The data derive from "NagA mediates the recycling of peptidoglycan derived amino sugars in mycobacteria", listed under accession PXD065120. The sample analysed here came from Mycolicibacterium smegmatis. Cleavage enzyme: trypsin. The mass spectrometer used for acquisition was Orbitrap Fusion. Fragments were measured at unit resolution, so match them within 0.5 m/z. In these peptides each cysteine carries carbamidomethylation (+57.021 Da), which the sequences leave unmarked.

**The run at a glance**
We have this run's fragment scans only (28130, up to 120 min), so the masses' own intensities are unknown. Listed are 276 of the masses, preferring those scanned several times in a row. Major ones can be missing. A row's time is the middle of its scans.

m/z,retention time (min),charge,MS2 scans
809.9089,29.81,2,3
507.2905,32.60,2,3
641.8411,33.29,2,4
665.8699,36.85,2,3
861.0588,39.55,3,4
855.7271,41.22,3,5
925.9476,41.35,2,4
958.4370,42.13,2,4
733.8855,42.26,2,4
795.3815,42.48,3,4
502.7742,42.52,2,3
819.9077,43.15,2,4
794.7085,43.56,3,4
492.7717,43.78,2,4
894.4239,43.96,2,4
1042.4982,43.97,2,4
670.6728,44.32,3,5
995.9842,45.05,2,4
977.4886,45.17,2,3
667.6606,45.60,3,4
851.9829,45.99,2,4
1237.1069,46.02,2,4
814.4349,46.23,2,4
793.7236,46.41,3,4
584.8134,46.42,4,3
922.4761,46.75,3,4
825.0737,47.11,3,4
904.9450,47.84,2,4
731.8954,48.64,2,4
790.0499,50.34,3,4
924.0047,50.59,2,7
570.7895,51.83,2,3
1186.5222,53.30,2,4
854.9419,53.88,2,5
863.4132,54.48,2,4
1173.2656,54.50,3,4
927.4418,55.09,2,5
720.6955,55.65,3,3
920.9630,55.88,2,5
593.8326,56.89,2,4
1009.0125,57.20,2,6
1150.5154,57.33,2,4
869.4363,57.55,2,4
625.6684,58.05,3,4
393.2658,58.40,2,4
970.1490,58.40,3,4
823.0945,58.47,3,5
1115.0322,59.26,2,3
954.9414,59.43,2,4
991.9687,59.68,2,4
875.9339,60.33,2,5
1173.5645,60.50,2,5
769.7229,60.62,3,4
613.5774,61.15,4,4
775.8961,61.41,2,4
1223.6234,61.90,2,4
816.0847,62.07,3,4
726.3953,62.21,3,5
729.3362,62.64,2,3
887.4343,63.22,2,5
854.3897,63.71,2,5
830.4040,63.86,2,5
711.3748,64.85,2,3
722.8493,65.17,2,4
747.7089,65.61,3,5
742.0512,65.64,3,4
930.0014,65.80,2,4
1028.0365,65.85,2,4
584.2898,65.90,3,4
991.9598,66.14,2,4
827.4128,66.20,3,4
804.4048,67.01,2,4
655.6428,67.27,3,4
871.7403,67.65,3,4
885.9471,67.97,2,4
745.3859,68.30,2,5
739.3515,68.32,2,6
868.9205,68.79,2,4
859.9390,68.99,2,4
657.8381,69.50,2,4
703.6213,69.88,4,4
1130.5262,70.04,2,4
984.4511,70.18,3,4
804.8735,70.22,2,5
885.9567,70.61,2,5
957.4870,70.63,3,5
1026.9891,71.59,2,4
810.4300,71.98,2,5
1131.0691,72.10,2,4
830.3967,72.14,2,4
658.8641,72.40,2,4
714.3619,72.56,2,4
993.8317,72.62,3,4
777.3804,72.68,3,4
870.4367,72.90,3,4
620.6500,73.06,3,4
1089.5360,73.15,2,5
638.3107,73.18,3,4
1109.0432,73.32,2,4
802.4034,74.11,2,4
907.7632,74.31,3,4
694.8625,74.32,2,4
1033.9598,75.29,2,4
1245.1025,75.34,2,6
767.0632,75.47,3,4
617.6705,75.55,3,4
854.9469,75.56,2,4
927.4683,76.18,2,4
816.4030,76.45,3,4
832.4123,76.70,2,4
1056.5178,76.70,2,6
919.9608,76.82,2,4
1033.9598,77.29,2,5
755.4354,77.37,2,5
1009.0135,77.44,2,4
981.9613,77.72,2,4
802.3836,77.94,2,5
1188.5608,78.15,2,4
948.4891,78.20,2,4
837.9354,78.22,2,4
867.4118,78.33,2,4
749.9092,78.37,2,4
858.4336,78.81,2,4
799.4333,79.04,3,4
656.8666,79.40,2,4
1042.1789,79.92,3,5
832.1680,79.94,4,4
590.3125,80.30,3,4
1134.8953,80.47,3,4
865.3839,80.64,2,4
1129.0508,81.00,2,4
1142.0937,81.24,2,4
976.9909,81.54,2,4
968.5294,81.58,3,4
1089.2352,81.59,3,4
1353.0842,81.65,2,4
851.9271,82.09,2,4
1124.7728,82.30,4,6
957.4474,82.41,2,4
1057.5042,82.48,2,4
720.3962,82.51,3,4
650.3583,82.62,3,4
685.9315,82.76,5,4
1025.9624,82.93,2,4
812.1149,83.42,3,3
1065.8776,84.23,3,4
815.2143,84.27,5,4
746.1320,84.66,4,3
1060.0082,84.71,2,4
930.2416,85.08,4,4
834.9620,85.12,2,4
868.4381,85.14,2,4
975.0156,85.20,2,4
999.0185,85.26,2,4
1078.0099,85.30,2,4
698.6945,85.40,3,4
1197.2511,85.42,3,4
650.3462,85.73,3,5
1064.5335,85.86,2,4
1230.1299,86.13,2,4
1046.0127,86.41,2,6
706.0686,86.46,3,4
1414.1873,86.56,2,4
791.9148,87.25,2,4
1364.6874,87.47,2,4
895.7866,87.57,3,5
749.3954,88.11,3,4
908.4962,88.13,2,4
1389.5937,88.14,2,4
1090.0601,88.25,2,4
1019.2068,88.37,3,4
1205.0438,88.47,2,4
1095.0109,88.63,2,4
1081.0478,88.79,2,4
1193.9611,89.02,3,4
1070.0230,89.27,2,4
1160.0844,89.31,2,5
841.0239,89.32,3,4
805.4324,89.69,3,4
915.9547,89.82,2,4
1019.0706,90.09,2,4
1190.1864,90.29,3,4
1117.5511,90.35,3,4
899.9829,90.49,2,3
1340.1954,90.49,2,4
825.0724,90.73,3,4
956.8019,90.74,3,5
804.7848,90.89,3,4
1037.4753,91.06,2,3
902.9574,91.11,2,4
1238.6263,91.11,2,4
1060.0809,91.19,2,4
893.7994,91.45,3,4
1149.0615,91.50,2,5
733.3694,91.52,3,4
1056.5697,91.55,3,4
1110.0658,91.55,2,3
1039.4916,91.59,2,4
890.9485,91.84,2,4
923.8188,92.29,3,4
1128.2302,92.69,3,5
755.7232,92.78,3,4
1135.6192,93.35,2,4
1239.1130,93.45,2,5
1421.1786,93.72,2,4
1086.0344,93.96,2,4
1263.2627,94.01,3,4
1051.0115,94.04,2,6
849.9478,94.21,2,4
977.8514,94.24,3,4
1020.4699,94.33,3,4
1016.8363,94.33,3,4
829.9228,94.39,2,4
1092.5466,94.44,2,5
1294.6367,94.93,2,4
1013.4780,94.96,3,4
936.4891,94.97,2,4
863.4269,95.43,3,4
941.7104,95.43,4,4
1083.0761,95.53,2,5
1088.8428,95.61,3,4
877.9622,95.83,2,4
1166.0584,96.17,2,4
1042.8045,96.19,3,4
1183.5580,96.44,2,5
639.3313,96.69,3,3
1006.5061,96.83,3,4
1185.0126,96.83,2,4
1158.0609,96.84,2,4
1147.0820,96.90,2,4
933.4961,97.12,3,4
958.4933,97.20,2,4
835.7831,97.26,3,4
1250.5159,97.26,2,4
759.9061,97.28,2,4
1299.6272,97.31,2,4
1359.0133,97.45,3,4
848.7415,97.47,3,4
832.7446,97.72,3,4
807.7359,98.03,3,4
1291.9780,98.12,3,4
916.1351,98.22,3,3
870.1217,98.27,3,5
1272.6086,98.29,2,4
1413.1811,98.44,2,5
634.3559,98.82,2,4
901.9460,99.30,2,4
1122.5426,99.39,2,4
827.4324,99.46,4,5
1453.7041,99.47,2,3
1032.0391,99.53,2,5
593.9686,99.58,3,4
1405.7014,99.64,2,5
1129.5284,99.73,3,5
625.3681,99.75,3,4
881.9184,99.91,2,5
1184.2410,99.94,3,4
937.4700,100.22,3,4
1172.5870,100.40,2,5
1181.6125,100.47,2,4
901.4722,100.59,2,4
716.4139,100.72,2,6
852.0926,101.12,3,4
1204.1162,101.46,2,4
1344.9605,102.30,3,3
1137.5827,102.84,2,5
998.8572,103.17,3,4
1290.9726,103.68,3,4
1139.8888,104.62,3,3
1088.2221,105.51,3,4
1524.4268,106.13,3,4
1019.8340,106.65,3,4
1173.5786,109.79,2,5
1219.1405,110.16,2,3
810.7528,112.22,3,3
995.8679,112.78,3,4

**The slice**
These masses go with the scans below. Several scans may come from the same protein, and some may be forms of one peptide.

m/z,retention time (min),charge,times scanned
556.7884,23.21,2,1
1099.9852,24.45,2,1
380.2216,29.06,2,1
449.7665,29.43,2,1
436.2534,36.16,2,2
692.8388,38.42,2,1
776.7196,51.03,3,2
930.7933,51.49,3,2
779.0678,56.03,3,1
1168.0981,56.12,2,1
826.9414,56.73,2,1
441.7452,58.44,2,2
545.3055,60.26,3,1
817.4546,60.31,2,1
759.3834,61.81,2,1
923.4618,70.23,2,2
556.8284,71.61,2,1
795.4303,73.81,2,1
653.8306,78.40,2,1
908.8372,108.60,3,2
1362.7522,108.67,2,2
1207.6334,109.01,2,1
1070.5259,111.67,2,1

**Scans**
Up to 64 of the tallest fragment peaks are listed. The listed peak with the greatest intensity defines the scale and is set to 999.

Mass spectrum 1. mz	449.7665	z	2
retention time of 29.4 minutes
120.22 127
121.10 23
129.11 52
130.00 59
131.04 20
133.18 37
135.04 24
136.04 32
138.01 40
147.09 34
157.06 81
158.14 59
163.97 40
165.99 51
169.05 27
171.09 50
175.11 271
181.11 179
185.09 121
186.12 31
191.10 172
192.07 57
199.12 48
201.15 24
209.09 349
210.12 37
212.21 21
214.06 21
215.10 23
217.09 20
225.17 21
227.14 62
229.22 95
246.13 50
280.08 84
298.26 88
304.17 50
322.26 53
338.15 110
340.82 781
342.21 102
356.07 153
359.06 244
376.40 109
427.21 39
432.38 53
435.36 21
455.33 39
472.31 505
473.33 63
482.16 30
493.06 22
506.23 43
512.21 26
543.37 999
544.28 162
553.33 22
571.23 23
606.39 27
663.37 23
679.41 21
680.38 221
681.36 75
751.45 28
First choice: FAHALLAR
Estimated confidence: secure
Competing matches: none in contention
Marked peaks: 175.11 -> y1 | 246.13 -> y2 | 472.31 -> y4 | 543.37 -> y5 | 680.38 -> y6 | 340.82 -> y6²⁺ | 751.45 -> y7 | 376.40 -> y7²⁺ | 356.07 -> b3 | 427.21 -> b4 | 157.06 -> y1-H2O | 342.21 -> y3-NH3 | 455.33 -> y4-NH3 | 663.37 -> y6-NH3 | 201.15 -> b2-H2O | 338.15 -> b3-H2O | 191.10 -> a2 | 473.33 -> y4 isotope | 544.28 -> y5 isotope | 681.36 -> y6 isotope

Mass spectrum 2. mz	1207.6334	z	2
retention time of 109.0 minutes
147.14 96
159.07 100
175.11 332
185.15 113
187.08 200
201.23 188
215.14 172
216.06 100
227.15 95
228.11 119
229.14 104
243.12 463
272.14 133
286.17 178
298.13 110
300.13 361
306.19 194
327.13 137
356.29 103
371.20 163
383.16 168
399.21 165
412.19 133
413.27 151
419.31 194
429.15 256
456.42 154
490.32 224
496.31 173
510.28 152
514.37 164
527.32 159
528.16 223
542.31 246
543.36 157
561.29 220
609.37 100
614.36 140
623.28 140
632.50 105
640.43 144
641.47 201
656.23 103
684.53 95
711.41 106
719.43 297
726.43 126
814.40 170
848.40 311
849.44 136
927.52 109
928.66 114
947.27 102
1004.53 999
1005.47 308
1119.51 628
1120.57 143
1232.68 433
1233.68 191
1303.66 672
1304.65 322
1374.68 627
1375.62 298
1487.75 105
First choice: IELGEVQSALAALDGVESAAAIMR
Estimated confidence: secure
Competing matches: none in contention
Marked peaks: 175.11 -> y1 | 306.19 -> y2 | 419.31 -> y3 | 490.32 -> y4 | 561.29 -> y5 | 632.50 -> y6 | 719.43 -> y7 | 848.40 -> y8 | 1004.53 -> y10 | 1119.51 -> y11 | 1232.68 -> y12 | 1303.66 -> y13 | 1374.68 -> y14 | 1487.75 -> y15 | 243.12 -> b2 | 356.29 -> b3 | 413.27 -> b4 | 542.31 -> b5 | 641.47 -> b6 | 927.52 -> b9 | 614.36 -> y6-H2O | 623.28 -> b6-H2O | 215.14 -> a2 | 514.37 -> a5 | 849.44 -> y8 isotope | 1005.47 -> y10 isotope | 1120.57 -> y11 isotope | 1233.68 -> y12 isotope | 1304.65 -> y13 isotope | 1375.62 -> y14 isotope

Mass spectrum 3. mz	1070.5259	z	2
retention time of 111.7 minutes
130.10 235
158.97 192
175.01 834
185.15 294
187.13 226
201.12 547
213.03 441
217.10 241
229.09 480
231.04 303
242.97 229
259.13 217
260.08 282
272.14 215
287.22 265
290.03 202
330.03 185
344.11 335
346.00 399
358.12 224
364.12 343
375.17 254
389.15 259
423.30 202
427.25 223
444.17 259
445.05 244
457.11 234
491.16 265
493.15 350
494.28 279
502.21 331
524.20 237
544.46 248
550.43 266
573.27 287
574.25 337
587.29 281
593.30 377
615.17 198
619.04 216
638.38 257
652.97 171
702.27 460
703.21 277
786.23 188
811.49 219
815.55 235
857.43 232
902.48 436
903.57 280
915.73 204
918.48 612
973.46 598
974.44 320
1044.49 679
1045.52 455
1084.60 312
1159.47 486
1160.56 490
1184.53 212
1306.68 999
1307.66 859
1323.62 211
First choice: VEFDTEIFDAASIEALVDR
Estimated confidence: secure
Competing matches: none in contention
Marked peaks: 175.01 -> y1 | 290.03 -> y2 | 389.15 -> y3 | 502.21 -> y4 | 573.27 -> y5 | 702.27 -> y6 | 902.48 -> y8 | 973.46 -> y9 | 1044.49 -> y10 | 1159.47 -> y11 | 1306.68 -> y12 | 229.09 -> b2 | 491.16 -> b4 | 272.14 -> y2-H2O | 358.12 -> b3-H2O | 574.25 -> b5-H2O | 201.12 -> a2 | 903.57 -> y8 isotope | 974.44 -> y9 isotope | 1045.52 -> y10 isotope | 1307.66 -> y12 isotope

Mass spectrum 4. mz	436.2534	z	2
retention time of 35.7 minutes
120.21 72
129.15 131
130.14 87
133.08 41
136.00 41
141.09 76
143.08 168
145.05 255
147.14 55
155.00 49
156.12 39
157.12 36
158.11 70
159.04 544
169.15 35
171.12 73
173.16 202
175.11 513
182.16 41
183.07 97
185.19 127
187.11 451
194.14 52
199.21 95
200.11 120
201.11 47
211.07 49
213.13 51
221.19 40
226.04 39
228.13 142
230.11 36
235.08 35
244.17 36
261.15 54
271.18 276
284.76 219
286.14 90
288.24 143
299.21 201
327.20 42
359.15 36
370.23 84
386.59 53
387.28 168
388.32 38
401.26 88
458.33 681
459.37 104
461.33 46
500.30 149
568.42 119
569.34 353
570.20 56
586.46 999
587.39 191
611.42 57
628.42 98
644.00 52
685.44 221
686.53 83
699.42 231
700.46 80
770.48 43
First choice: DAVQAVIR
Estimated confidence: secure
Competing matches: none in contention
Marked peaks: 175.11 -> y1 | 288.24 -> y2 | 387.28 -> y3 | 458.33 -> y4 | 586.46 -> y5 | 685.44 -> y6 | 187.11 -> b2 | 286.14 -> b3 | 158.11 -> y1-NH3 | 271.18 -> y2-NH3 | 370.23 -> y3-NH3 | 569.34 -> y5-NH3 | 169.15 -> b2-H2O | 159.04 -> a2 | 388.32 -> y3 isotope | 459.37 -> y4 isotope | 570.20 -> y5-NH3 isotope | 587.39 -> y5 isotope | 686.53 -> y6 isotope

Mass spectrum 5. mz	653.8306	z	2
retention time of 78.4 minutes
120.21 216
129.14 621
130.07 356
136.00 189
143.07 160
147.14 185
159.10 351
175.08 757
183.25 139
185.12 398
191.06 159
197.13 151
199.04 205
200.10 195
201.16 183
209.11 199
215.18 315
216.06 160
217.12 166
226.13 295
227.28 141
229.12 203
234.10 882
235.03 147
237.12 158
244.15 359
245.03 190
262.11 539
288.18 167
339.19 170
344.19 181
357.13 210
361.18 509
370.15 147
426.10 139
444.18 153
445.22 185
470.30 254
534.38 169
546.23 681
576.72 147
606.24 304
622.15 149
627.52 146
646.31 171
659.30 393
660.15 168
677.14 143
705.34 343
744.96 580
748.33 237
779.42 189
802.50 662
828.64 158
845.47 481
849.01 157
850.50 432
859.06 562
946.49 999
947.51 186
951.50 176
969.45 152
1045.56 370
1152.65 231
First choice: NFVTWLGAQDR
Estimated confidence: secure
Competing matches: none in contention
Marked peaks: 175.08 -> y1 | 546.23 -> y5 | 659.30 -> y6 | 845.47 -> y7 | 946.49 -> y8 | 1045.56 -> y9 | 262.11 -> b2 | 361.18 -> b3 | 244.15 -> b2-H2O | 344.19 -> b3-NH3 | 444.18 -> b4-H2O | 445.22 -> b4-NH3 | 234.10 -> a2 | 120.21 -> imm F | 159.10 -> imm W | 660.15 -> y6 isotope | 947.51 -> y8 isotope

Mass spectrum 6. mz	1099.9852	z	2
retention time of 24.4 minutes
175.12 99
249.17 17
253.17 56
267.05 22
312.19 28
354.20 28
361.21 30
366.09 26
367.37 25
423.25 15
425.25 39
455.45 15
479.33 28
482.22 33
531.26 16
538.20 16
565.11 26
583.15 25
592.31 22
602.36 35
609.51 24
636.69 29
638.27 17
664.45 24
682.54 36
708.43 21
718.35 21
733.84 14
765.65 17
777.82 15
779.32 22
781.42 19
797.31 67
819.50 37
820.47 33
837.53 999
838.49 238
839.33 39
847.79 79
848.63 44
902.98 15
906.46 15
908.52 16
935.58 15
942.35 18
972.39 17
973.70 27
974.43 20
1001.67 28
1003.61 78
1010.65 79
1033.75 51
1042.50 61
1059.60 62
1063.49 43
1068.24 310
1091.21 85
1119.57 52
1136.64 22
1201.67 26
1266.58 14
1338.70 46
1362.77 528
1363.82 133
First choice: DHNDTVDHEHM[+15.9949]ALNEIHR
Estimated confidence: secure
Competing matches: none in contention
Marked peaks: 175.12 -> y1 | 312.19 -> y2 | 425.25 -> y3 | 1136.64 -> y9 | 1042.50 -> y17²⁺ | 253.17 -> b2 | 482.22 -> b4 | 583.15 -> b5 | 797.31 -> b7 | 1063.49 -> b9 | 1119.57 -> y9-NH3 | 565.11 -> b5-H2O | 664.45 -> b6-H2O | 779.32 -> b7-H2O | 1091.21 -> p-H2O²⁺

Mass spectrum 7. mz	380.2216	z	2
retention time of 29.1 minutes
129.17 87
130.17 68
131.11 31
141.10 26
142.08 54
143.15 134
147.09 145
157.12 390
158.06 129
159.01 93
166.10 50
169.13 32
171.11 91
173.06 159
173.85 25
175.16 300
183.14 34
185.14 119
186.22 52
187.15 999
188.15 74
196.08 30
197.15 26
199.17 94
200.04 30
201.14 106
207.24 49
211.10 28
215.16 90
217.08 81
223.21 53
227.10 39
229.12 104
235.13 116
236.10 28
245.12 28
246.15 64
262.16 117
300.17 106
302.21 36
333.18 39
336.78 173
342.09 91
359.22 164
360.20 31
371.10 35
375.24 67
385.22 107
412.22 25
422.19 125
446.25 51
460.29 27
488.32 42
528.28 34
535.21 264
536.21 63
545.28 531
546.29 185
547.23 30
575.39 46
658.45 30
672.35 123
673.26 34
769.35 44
First choice: TLGELAR
Estimated confidence: probable
Competing matches: none in contention
Marked peaks: 175.16 -> y1 | 246.15 -> y2 | 359.22 -> y3 | 488.32 -> y4 | 545.28 -> y5 | 658.45 -> y6 | 215.16 -> b2 | 157.12 -> y1-H2O | 229.12 -> y2-NH3 | 528.28 -> y5-NH3 | 187.15 -> a2 | 360.20 -> y3 isotope | 546.29 -> y5 isotope

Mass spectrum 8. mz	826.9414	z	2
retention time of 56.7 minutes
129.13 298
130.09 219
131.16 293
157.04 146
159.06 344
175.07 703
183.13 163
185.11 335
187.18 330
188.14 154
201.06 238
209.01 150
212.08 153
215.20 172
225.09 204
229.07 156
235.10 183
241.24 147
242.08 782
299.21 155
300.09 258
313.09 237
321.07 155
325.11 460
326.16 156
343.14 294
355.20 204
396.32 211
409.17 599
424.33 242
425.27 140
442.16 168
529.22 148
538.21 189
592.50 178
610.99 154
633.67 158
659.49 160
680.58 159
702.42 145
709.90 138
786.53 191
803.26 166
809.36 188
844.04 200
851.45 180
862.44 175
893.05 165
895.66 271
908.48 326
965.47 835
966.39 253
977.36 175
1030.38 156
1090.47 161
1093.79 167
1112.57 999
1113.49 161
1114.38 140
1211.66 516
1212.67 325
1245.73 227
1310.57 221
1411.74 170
First choice: LQTVVFGGEALEPHR
Estimated confidence: secure
Competing matches: none in contention
Marked peaks: 175.07 -> y1 | 409.17 -> y3 | 538.21 -> y4 | 851.45 -> y7 | 908.48 -> y8 | 965.47 -> y9 | 1112.57 -> y10 | 1211.66 -> y11 | 1310.57 -> y12 | 1411.74 -> y13 | 242.08 -> b2 | 343.14 -> b3 | 442.16 -> b4 | 157.04 -> y1-H2O | 225.09 -> b2-NH3 | 325.11 -> b3-H2O | 966.39 -> y9 isotope | 1113.49 -> y10 isotope | 1212.67 -> y11 isotope

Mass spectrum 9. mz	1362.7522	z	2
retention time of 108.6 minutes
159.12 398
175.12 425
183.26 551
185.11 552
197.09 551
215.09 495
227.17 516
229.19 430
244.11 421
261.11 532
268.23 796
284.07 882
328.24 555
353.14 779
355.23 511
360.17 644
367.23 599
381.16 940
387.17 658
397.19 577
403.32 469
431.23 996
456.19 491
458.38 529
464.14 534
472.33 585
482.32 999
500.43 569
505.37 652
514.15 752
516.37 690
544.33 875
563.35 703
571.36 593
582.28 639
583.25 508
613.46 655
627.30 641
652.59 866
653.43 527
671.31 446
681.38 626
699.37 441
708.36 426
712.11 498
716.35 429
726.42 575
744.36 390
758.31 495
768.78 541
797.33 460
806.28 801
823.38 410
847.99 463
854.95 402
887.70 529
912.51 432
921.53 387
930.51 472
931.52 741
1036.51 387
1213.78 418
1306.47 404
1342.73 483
First choice: YPVALTVADVPWAQVVAGEATLGAVVK
Estimated confidence: probable
Competing matches: none in contention
Marked peaks: 758.31 -> y8 | 887.70 -> y9 | 1213.78 -> y13 | 261.11 -> b2 | 360.17 -> b3 | 431.23 -> b4 | 544.33 -> b5 | 744.36 -> b7 | 930.51 -> b9 | 627.30 -> b6-H2O | 726.42 -> b7-H2O | 912.51 -> b9-H2O | 159.12 -> imm W

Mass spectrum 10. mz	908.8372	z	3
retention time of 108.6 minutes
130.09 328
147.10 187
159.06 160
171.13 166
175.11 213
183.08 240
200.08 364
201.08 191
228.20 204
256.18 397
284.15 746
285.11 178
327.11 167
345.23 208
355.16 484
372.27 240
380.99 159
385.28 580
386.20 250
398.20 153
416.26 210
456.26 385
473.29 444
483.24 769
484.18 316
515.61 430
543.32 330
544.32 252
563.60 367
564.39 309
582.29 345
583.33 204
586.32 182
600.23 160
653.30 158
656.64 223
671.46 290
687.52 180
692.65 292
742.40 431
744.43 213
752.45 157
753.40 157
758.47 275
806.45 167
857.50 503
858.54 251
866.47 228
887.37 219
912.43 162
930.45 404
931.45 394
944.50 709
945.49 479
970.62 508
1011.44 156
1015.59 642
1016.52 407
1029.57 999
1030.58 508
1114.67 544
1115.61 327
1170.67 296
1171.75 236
The same neutral mass as scan 9, in a different charge state and at about the same time. Recurring here: that scan's b7, b9, y8 and y9.
First choice: YPVALTVADVPWAQVVAGEATLGAVVK
Estimated confidence: secure
Competing matches: none in contention
Marked peaks: 147.10 -> y1 | 345.23 -> y3 | 416.26 -> y4 | 473.29 -> y5 | 586.32 -> y6 | 687.52 -> y7 | 758.47 -> y8 | 887.37 -> y9 | 944.50 -> y10 | 1015.59 -> y11 | 1114.67 -> y12 | 671.46 -> y14²⁺ | 744.43 -> b7 | 930.45 -> b9 | 1029.57 -> b10 | 692.65 -> b13²⁺ | 228.20 -> y2-H2O | 398.20 -> y4-H2O | 912.43 -> b9-H2O | 159.06 -> imm W | 945.49 -> y10 isotope | 1016.52 -> y11 isotope | 1030.58 -> b10 isotope | 1115.61 -> y12 isotope

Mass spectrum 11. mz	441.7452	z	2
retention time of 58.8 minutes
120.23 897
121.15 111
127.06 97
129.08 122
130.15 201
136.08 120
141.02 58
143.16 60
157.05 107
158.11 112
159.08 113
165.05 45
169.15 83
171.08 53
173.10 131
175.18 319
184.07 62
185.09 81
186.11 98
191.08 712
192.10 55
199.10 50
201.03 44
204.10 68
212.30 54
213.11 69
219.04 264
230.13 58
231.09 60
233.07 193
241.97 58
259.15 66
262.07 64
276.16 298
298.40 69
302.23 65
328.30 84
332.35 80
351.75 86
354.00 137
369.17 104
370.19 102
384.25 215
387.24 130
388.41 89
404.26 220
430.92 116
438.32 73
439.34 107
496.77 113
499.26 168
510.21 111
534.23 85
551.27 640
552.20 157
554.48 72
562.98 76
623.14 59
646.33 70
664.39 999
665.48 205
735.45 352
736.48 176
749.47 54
First choice: FALFQTR
Estimated confidence: secure
Competing matches: none in contention
Marked peaks: 175.18 -> y1 | 276.16 -> y2 | 404.26 -> y3 | 551.27 -> y4 | 664.39 -> y5 | 735.45 -> y6 | 219.04 -> b2 | 332.35 -> b3 | 157.05 -> y1-H2O | 158.11 -> y1-NH3 | 259.15 -> y2-NH3 | 387.24 -> y3-NH3 | 534.23 -> y4-NH3 | 646.33 -> y5-H2O | 201.03 -> b2-H2O | 191.08 -> a2 | 552.20 -> y4 isotope | 665.48 -> y5 isotope | 736.48 -> y6 isotope

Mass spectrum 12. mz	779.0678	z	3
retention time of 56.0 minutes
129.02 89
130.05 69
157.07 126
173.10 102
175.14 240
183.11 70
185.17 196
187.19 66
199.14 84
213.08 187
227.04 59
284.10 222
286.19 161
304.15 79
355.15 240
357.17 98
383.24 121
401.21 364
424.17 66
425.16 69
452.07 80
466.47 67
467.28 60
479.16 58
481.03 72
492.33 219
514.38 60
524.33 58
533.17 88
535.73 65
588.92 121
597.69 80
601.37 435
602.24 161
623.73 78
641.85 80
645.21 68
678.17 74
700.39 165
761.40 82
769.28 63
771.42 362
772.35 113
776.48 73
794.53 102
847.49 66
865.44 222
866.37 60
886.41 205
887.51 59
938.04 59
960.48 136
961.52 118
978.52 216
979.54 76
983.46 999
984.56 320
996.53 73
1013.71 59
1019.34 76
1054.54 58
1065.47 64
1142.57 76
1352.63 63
First choice: LATIGNHSALSESAPDAVSIPER
Estimated confidence: secure
Competing matches: none in contention
Marked peaks: 175.14 -> y1 | 304.15 -> y2 | 401.21 -> y3 | 514.38 -> y4 | 601.37 -> y5 | 700.39 -> y6 | 771.42 -> y7 | 886.41 -> y8 | 983.46 -> y9 | 492.33 -> y9²⁺ | 1054.54 -> y10 | 185.17 -> b2 | 286.19 -> b3 | 794.53 -> b8 | 865.44 -> b9 | 978.52 -> b10 | 1065.47 -> b11 | 533.17 -> b11²⁺ | 1352.63 -> b14 | 383.24 -> y3-H2O | 776.48 -> b8-H2O | 847.49 -> b9-H2O | 524.33 -> b11-H2O²⁺ | 588.92 -> b12-H2O²⁺ | 157.07 -> y1-H2O or a2 | 602.24 -> y5 isotope | 772.35 -> y7 isotope | 866.37 -> b9 isotope | 887.51 -> y8 isotope | 979.54 -> b10 isotope | 984.56 -> y9 isotope

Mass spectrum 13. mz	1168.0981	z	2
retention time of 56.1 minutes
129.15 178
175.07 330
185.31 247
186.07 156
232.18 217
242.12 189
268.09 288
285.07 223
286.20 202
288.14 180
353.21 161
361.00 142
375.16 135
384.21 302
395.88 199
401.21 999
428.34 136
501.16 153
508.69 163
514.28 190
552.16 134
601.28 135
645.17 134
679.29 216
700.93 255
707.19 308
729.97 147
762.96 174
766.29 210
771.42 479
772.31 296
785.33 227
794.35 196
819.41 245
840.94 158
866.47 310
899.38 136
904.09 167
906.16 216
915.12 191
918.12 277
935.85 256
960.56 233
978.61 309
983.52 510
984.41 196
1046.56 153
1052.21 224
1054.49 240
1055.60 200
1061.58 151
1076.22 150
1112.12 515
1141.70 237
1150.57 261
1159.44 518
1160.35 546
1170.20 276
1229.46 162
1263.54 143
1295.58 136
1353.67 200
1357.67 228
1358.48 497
The same neutral mass as scan 12, in a different charge state and at about the same time. The peaks in common include scan 12's b10, y1, y3, y4, y5, y7, y9 and y10.
First choice: LATIGNHSALSESAPDAVSIPER
Estimated confidence: secure
Competing matches: none in contention
Marked peaks: 175.07 -> y1 | 401.21 -> y3 | 514.28 -> y4 | 601.28 -> y5 | 771.42 -> y7 | 983.52 -> y9 | 1054.49 -> y10 | 1141.70 -> y11 | 1357.67 -> y13 | 1076.22 -> y21²⁺ | 185.31 -> b2 | 707.19 -> b7 | 794.35 -> b8 | 978.61 -> b10 | 384.21 -> y3-NH3 | 268.09 -> b3-H2O | 960.56 -> b10-H2O | 1263.54 -> b13-H2O | 428.34 -> a5 | 766.29 -> a8 | 679.29 -> a7 or y13²⁺ | 1159.44 -> p-H2O²⁺ | 772.31 -> y7 isotope | 984.41 -> y9 isotope | 1055.60 -> y10 isotope

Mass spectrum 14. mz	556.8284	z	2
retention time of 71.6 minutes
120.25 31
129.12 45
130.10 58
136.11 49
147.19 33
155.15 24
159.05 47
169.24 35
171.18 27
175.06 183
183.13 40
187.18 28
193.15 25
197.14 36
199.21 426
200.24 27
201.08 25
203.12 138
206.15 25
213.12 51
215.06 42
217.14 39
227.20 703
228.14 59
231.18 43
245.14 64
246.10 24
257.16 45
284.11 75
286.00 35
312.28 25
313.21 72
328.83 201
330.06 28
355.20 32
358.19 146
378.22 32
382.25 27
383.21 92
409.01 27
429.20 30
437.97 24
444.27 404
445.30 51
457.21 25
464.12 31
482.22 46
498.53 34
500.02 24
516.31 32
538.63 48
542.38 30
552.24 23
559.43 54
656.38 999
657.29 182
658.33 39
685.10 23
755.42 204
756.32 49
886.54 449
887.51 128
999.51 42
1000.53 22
First choice: LLMVPDAVVR
Estimated confidence: secure
Competing matches: none in contention
Marked peaks: 175.06 -> y1 | 444.27 -> y4 | 656.38 -> y6 | 328.83 -> y6²⁺ | 755.42 -> y7 | 378.22 -> y7²⁺ | 886.54 -> y8 | 999.51 -> y9 | 227.20 -> b2 | 358.19 -> b3 | 457.21 -> b4 | 257.16 -> y2-NH3 | 355.20 -> y3-H2O | 542.38 -> y5-NH3 | 199.21 -> a2 | 429.20 -> a4 | 445.30 -> y4 isotope | 657.29 -> y6 isotope | 756.32 -> y7 isotope | 887.51 -> y8 isotope | 1000.53 -> y9 isotope

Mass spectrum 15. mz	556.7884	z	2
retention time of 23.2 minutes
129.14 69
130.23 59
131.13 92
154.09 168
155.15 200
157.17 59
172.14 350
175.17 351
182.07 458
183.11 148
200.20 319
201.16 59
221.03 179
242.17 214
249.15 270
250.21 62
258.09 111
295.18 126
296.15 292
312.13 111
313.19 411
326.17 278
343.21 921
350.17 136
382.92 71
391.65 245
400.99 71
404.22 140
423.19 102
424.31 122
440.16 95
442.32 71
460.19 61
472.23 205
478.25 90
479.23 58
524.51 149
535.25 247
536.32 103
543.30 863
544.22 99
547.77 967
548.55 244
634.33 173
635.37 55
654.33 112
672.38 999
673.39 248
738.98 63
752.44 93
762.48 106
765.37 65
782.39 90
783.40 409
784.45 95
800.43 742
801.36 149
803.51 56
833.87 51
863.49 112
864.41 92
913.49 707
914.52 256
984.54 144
First choice: QALQEAEPAR
Estimated confidence: secure
Competing matches: none in contention
Marked peaks: 175.17 -> y1 | 343.21 -> y3 | 472.23 -> y4 | 543.30 -> y5 | 672.38 -> y6 | 800.43 -> y7 | 400.99 -> y7²⁺ | 913.49 -> y8 | 984.54 -> y9 | 200.20 -> b2 | 313.19 -> b3 | 157.17 -> y1-H2O | 326.17 -> y3-NH3 | 654.33 -> y6-H2O | 782.39 -> y7-H2O | 783.40 -> y7-NH3 | 182.07 -> b2-H2O | 295.18 -> b3-H2O | 296.15 -> b3-NH3 | 423.19 -> b4-H2O | 424.31 -> b4-NH3 | 752.44 -> b7-H2O | 172.14 -> a2 | 547.77 -> p-H2O²⁺ | 544.22 -> y5 isotope | 673.39 -> y6 isotope | 784.45 -> y7-NH3 isotope | 801.36 -> y7 isotope | 914.52 -> y8 isotope

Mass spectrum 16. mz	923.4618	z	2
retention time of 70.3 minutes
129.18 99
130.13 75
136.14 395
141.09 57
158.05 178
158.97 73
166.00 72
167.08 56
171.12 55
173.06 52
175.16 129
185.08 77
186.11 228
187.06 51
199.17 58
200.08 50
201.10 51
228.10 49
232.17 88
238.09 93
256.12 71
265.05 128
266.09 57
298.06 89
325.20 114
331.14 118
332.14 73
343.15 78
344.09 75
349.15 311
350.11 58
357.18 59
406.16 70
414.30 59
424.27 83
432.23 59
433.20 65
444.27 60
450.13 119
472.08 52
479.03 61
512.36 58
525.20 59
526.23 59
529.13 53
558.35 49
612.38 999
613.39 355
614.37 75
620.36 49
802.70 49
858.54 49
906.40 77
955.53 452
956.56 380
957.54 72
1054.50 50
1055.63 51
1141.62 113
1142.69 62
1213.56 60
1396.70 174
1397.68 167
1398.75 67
First choice: NAYTPSASVPMDPAIVGR
Estimated confidence: secure
Competing matches: none in contention
Marked peaks: 175.16 -> y1 | 232.17 -> y2 | 444.27 -> y4 | 612.38 -> y6 | 858.54 -> y8 | 955.53 -> y9 | 1054.50 -> y10 | 1141.62 -> y11 | 1396.70 -> y14 | 186.11 -> b2 | 349.15 -> b3 | 450.13 -> b4 | 432.23 -> b4-H2O | 433.20 -> b4-NH3 | 158.05 -> a2 or y1-NH3 | 331.14 -> b3-H2O or y3 | 136.14 -> imm Y | 350.11 -> b3 isotope | 613.39 -> y6 isotope | 1142.69 -> y11 isotope | 1397.68 -> y14 isotope

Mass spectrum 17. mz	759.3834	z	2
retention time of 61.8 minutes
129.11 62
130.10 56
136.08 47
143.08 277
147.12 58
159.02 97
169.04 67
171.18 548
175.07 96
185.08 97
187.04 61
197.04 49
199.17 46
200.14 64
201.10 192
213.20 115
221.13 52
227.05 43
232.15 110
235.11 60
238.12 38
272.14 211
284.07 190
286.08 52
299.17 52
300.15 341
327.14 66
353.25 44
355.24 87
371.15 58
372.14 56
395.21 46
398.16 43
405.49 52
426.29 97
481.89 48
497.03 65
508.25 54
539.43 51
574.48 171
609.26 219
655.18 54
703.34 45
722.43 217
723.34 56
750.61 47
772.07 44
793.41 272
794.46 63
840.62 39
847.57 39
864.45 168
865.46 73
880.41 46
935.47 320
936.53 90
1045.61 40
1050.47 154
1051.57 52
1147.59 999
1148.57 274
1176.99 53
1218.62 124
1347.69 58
First choice: VAEAPDAAALTFEGR
Estimated confidence: secure
Competing matches: none in contention
Marked peaks: 175.07 -> y1 | 232.15 -> y2 | 508.25 -> y4 | 609.26 -> y5 | 722.43 -> y6 | 793.41 -> y7 | 864.45 -> y8 | 935.47 -> y9 | 1050.47 -> y10 | 1147.59 -> y11 | 574.48 -> y11²⁺ | 1218.62 -> y12 | 1347.69 -> y13 | 171.18 -> b2 | 300.15 -> b3 | 371.15 -> b4 | 353.25 -> b4-H2O | 143.08 -> a2 | 272.14 -> a3 | 723.34 -> y6 isotope | 794.46 -> y7 isotope | 865.46 -> y8 isotope | 936.53 -> y9 isotope | 1051.57 -> y10 isotope | 1148.57 -> y11 isotope

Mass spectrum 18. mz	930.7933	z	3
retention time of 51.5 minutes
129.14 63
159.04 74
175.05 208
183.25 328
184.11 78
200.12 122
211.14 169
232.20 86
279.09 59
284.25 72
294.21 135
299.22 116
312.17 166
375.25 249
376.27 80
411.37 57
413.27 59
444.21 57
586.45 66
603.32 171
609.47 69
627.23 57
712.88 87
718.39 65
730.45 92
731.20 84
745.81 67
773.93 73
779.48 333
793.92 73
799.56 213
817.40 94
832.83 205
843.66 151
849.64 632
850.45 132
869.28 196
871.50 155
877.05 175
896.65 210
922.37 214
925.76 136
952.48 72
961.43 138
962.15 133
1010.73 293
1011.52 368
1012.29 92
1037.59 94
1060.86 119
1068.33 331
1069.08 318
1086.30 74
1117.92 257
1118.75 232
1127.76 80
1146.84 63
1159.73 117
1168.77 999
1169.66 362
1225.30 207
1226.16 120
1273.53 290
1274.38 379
First choice: SGTPITVDVEGHGRHEELASDIDLSR
Estimated confidence: probable
Competing matches: none in contention
Marked peaks: 175.05 -> y1 | 375.25 -> y3 | 603.32 -> y5 | 718.39 -> y6 | 799.56 -> y14²⁺ | 896.65 -> y16²⁺ | 961.43 -> y17²⁺ | 1010.73 -> y18²⁺ | 1068.33 -> y19²⁺ | 1117.92 -> y20²⁺ | 779.48 -> y21³⁺ | 1273.53 -> y23²⁺ | 586.45 -> y5-NH3 | 376.27 -> y3 isotope

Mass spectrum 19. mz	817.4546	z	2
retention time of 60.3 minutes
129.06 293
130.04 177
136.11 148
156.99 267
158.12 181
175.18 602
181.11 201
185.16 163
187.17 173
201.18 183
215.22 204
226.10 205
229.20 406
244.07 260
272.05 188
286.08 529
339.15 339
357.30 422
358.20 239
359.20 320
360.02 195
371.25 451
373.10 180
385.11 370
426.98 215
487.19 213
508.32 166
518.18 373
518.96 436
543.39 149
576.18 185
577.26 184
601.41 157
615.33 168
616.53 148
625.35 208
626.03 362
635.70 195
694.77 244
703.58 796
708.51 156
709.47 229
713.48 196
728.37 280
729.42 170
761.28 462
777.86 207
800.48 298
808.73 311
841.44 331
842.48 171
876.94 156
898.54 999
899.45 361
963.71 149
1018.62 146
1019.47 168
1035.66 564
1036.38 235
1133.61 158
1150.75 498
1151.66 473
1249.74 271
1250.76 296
First choice: IDGVVDHGLLQQAIR
Estimated confidence: secure
Competing matches: none in contention
Marked peaks: 175.18 -> y1 | 359.20 -> y3 | 487.19 -> y4 | 615.33 -> y5 | 728.37 -> y6 | 841.44 -> y7 | 898.54 -> y8 | 1035.66 -> y9 | 518.18 -> y9²⁺ | 1150.75 -> y10 | 1249.74 -> y11 | 625.35 -> y11²⁺ | 703.58 -> y13²⁺ | 761.28 -> y14²⁺ | 229.20 -> b2 | 286.08 -> b3 | 385.11 -> b4 | 1019.47 -> b10 | 156.99 -> y1-H2O | 1018.62 -> y9-NH3 | 1133.61 -> y10-NH3 | 201.18 -> a2 | 808.73 -> p-H2O²⁺ | 729.42 -> y6 isotope | 842.48 -> y7 isotope | 899.45 -> y8 isotope

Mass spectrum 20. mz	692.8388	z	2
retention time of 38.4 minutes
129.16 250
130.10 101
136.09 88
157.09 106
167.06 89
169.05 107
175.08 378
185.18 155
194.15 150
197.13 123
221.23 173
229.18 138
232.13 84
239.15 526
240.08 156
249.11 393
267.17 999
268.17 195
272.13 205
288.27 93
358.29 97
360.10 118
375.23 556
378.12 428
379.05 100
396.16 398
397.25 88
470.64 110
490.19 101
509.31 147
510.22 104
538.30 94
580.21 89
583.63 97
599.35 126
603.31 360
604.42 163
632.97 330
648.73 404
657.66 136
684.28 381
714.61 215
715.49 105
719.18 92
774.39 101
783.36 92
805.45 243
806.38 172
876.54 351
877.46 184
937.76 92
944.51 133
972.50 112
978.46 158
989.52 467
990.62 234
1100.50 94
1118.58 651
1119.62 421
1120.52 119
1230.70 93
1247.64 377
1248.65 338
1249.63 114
Against scan 18, the neutral mass is about 1405.70 Da lighter. Shared peaks include scan 18's y1, y3 and y5.
First choice: HEELASDIDLSR
Estimated confidence: secure
Competing matches: none in contention
Marked peaks: 175.08 -> y1 | 375.23 -> y3 | 490.19 -> y4 | 603.31 -> y5 | 805.45 -> y7 | 876.54 -> y8 | 989.52 -> y9 | 1118.58 -> y10 | 1247.64 -> y11 | 267.17 -> b2 | 396.16 -> b3 | 509.31 -> b4 | 580.21 -> b5 | 157.09 -> y1-H2O | 358.29 -> y3-NH3 | 972.50 -> y9-NH3 | 249.11 -> b2-H2O | 378.12 -> b3-H2O | 239.15 -> a2 | 684.28 -> p-H2O²⁺ | 379.05 -> b3-H2O isotope | 397.25 -> b3 isotope | 604.42 -> y5 isotope | 990.62 -> y9 isotope | 1119.62 -> y10 isotope | 1248.65 -> y11 isotope

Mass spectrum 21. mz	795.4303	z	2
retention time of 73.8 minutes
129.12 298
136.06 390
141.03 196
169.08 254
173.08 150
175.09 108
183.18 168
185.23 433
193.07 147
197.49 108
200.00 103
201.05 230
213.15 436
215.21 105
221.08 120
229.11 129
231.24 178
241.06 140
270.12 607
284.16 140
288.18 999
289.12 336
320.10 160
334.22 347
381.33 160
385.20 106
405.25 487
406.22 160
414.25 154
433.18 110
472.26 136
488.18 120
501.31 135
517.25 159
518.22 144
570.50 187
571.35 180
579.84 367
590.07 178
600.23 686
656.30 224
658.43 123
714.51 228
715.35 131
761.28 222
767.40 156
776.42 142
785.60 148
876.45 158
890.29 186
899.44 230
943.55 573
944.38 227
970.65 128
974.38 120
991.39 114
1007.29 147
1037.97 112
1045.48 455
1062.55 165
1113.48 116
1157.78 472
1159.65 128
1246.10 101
First choice: LVGYITGTADPVDIR
Estimated confidence: secure
Competing matches: none in contention
Marked peaks: 175.09 -> y1 | 288.18 -> y2 | 714.51 -> y6 | 785.60 -> y7 | 943.55 -> y9 | 472.26 -> y9²⁺ | 1157.78 -> y11 | 213.15 -> b2 | 270.12 -> b3 | 433.18 -> b4 | 876.45 -> b9 | 991.39 -> b10 | 385.20 -> y3-H2O | 767.40 -> y7-H2O | 185.23 -> a2 | 405.25 -> a4 | 136.06 -> imm Y | 715.35 -> y6 isotope | 944.38 -> y9 isotope

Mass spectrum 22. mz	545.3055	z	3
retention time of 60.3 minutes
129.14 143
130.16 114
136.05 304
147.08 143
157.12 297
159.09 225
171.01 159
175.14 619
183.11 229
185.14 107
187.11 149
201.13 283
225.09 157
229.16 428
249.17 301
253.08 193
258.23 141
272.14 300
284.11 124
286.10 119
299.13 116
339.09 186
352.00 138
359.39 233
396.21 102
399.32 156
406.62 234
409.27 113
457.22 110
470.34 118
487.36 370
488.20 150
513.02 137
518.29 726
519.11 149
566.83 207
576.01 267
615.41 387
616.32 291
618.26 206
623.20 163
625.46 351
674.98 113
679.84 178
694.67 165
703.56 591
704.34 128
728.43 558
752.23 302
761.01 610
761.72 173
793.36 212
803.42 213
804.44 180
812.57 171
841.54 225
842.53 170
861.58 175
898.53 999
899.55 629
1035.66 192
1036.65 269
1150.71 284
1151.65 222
Same neutral mass as scan 19, in a different charge state and at about the same time. Shared peaks include that scan's y7, y8, y9, y9²⁺, y10, y11²⁺, y13²⁺ and y14²⁺.
First choice: IDGVVDHGLLQQAIR
Estimated confidence: secure
Competing matches: none in contention
Marked peaks: 175.14 -> y1 | 359.39 -> y3 | 487.36 -> y4 | 615.41 -> y5 | 728.43 -> y6 | 841.54 -> y7 | 898.53 -> y8 | 1035.66 -> y9 | 518.29 -> y9²⁺ | 1150.71 -> y10 | 576.01 -> y10²⁺ | 625.46 -> y11²⁺ | 674.98 -> y12²⁺ | 703.56 -> y13²⁺ | 761.01 -> y14²⁺ | 229.16 -> b2 | 286.10 -> b3 | 793.36 -> b8 | 157.12 -> y1-H2O | 470.34 -> y4-NH3 | 201.13 -> a2 | 258.23 -> a3 | 488.20 -> y4 isotope | 899.55 -> y8 isotope | 1151.65 -> y10 isotope

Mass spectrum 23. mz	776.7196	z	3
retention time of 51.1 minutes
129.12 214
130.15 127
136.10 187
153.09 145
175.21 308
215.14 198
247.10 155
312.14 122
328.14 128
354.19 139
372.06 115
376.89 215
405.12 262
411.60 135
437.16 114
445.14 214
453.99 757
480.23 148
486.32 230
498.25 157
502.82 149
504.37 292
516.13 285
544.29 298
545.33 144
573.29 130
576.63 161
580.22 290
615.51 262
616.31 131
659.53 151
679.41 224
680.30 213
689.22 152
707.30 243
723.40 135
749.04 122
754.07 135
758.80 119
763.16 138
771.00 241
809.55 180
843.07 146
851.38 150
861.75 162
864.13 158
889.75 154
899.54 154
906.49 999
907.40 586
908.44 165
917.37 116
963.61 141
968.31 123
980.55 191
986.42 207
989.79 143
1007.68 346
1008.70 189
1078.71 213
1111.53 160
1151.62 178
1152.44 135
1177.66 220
First choice: EYNHYPLSM[+15.9949]VATPGHEVVLR
Estimated confidence: secure
Competing matches: none in contention
Marked peaks: 175.21 -> y1 | 486.32 -> y4 | 615.51 -> y5 | 376.89 -> y6²⁺ | 809.55 -> y7 | 906.49 -> y8 | 453.99 -> y8²⁺ | 1007.68 -> y9 | 504.37 -> y9²⁺ | 1078.71 -> y10 | 1177.66 -> y11 | 763.16 -> y14²⁺ | 544.29 -> b4 | 707.30 -> b5 | 354.19 -> b5²⁺ | 502.82 -> b8²⁺ | 1151.62 -> b9 | 771.00 -> p-H2O³⁺ | 136.10 -> imm Y | 545.33 -> b4 isotope | 616.31 -> y5 isotope | 907.40 -> y8 isotope | 1008.70 -> y9 isotope | 1152.44 -> b9 isotope

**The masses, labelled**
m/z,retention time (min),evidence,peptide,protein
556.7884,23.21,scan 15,QALQEAEPAR,mps1
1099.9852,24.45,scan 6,DHNDTVDHEHM[+15.9949]ALNEIHR,mps1
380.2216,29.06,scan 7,TLGELAR,mps1
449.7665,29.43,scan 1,FAHALLAR,mps1
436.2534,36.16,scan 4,DAVQAVIR,mps1
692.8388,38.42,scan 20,HEELASDIDLSR,mps1
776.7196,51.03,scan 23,EYNHYPLSM[+15.9949]VATPGHEVVLR,mps1
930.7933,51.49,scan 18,SGTPITVDVEGHGRHEELASDIDLSR,mps1
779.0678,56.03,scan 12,LATIGNHSALSESAPDAVSIPER,mps1
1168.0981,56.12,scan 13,LATIGNHSALSESAPDAVSIPER,mps1
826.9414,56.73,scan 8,LQTVVFGGEALEPHR,mps1
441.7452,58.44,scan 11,FALFQTR,mps1
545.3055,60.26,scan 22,IDGVVDHGLLQQAIR,mps1
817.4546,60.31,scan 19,IDGVVDHGLLQQAIR,mps1
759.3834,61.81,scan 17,VAEAPDAAALTFEGR,mps1
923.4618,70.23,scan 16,NAYTPSASVPMDPAIVGR,mps1
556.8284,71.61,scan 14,LLMVPDAVVR,mps1
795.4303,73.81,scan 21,LVGYITGTADPVDIR,mps1
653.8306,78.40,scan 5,NFVTWLGAQDR,mps1
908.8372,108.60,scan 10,YPVALTVADVPWAQVVAGEATLGAVVK,mps1
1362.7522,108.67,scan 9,YPVALTVADVPWAQVVAGEATLGAVVK,mps1
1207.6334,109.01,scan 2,IELGEVQSALAALDGVESAAAIMR,mps1
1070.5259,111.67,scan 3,VEFDTEIFDAASIEALVDR,mps1

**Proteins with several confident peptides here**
- Scans 1, 2, 3, 4, 5, 6, 7, 8, 9, 10, 11, 12, 13, 14, 15, 16, 17, 18, 19, 20, 21, 22 and 23: 20 peptides of Non-ribosomal peptide synthetase (mps1, Q3L892). These scans cover residues 38-62, 120-126, 219-236, 442-464, 469-483, 497-504, 854-877, 886-900, 1284-1309, 1318-1344, 1557-1564, 1680-1690, 1733-1739, 1815-1832, 1871-1909, 2163-2172 and 2215-2229 of its 3431 residues.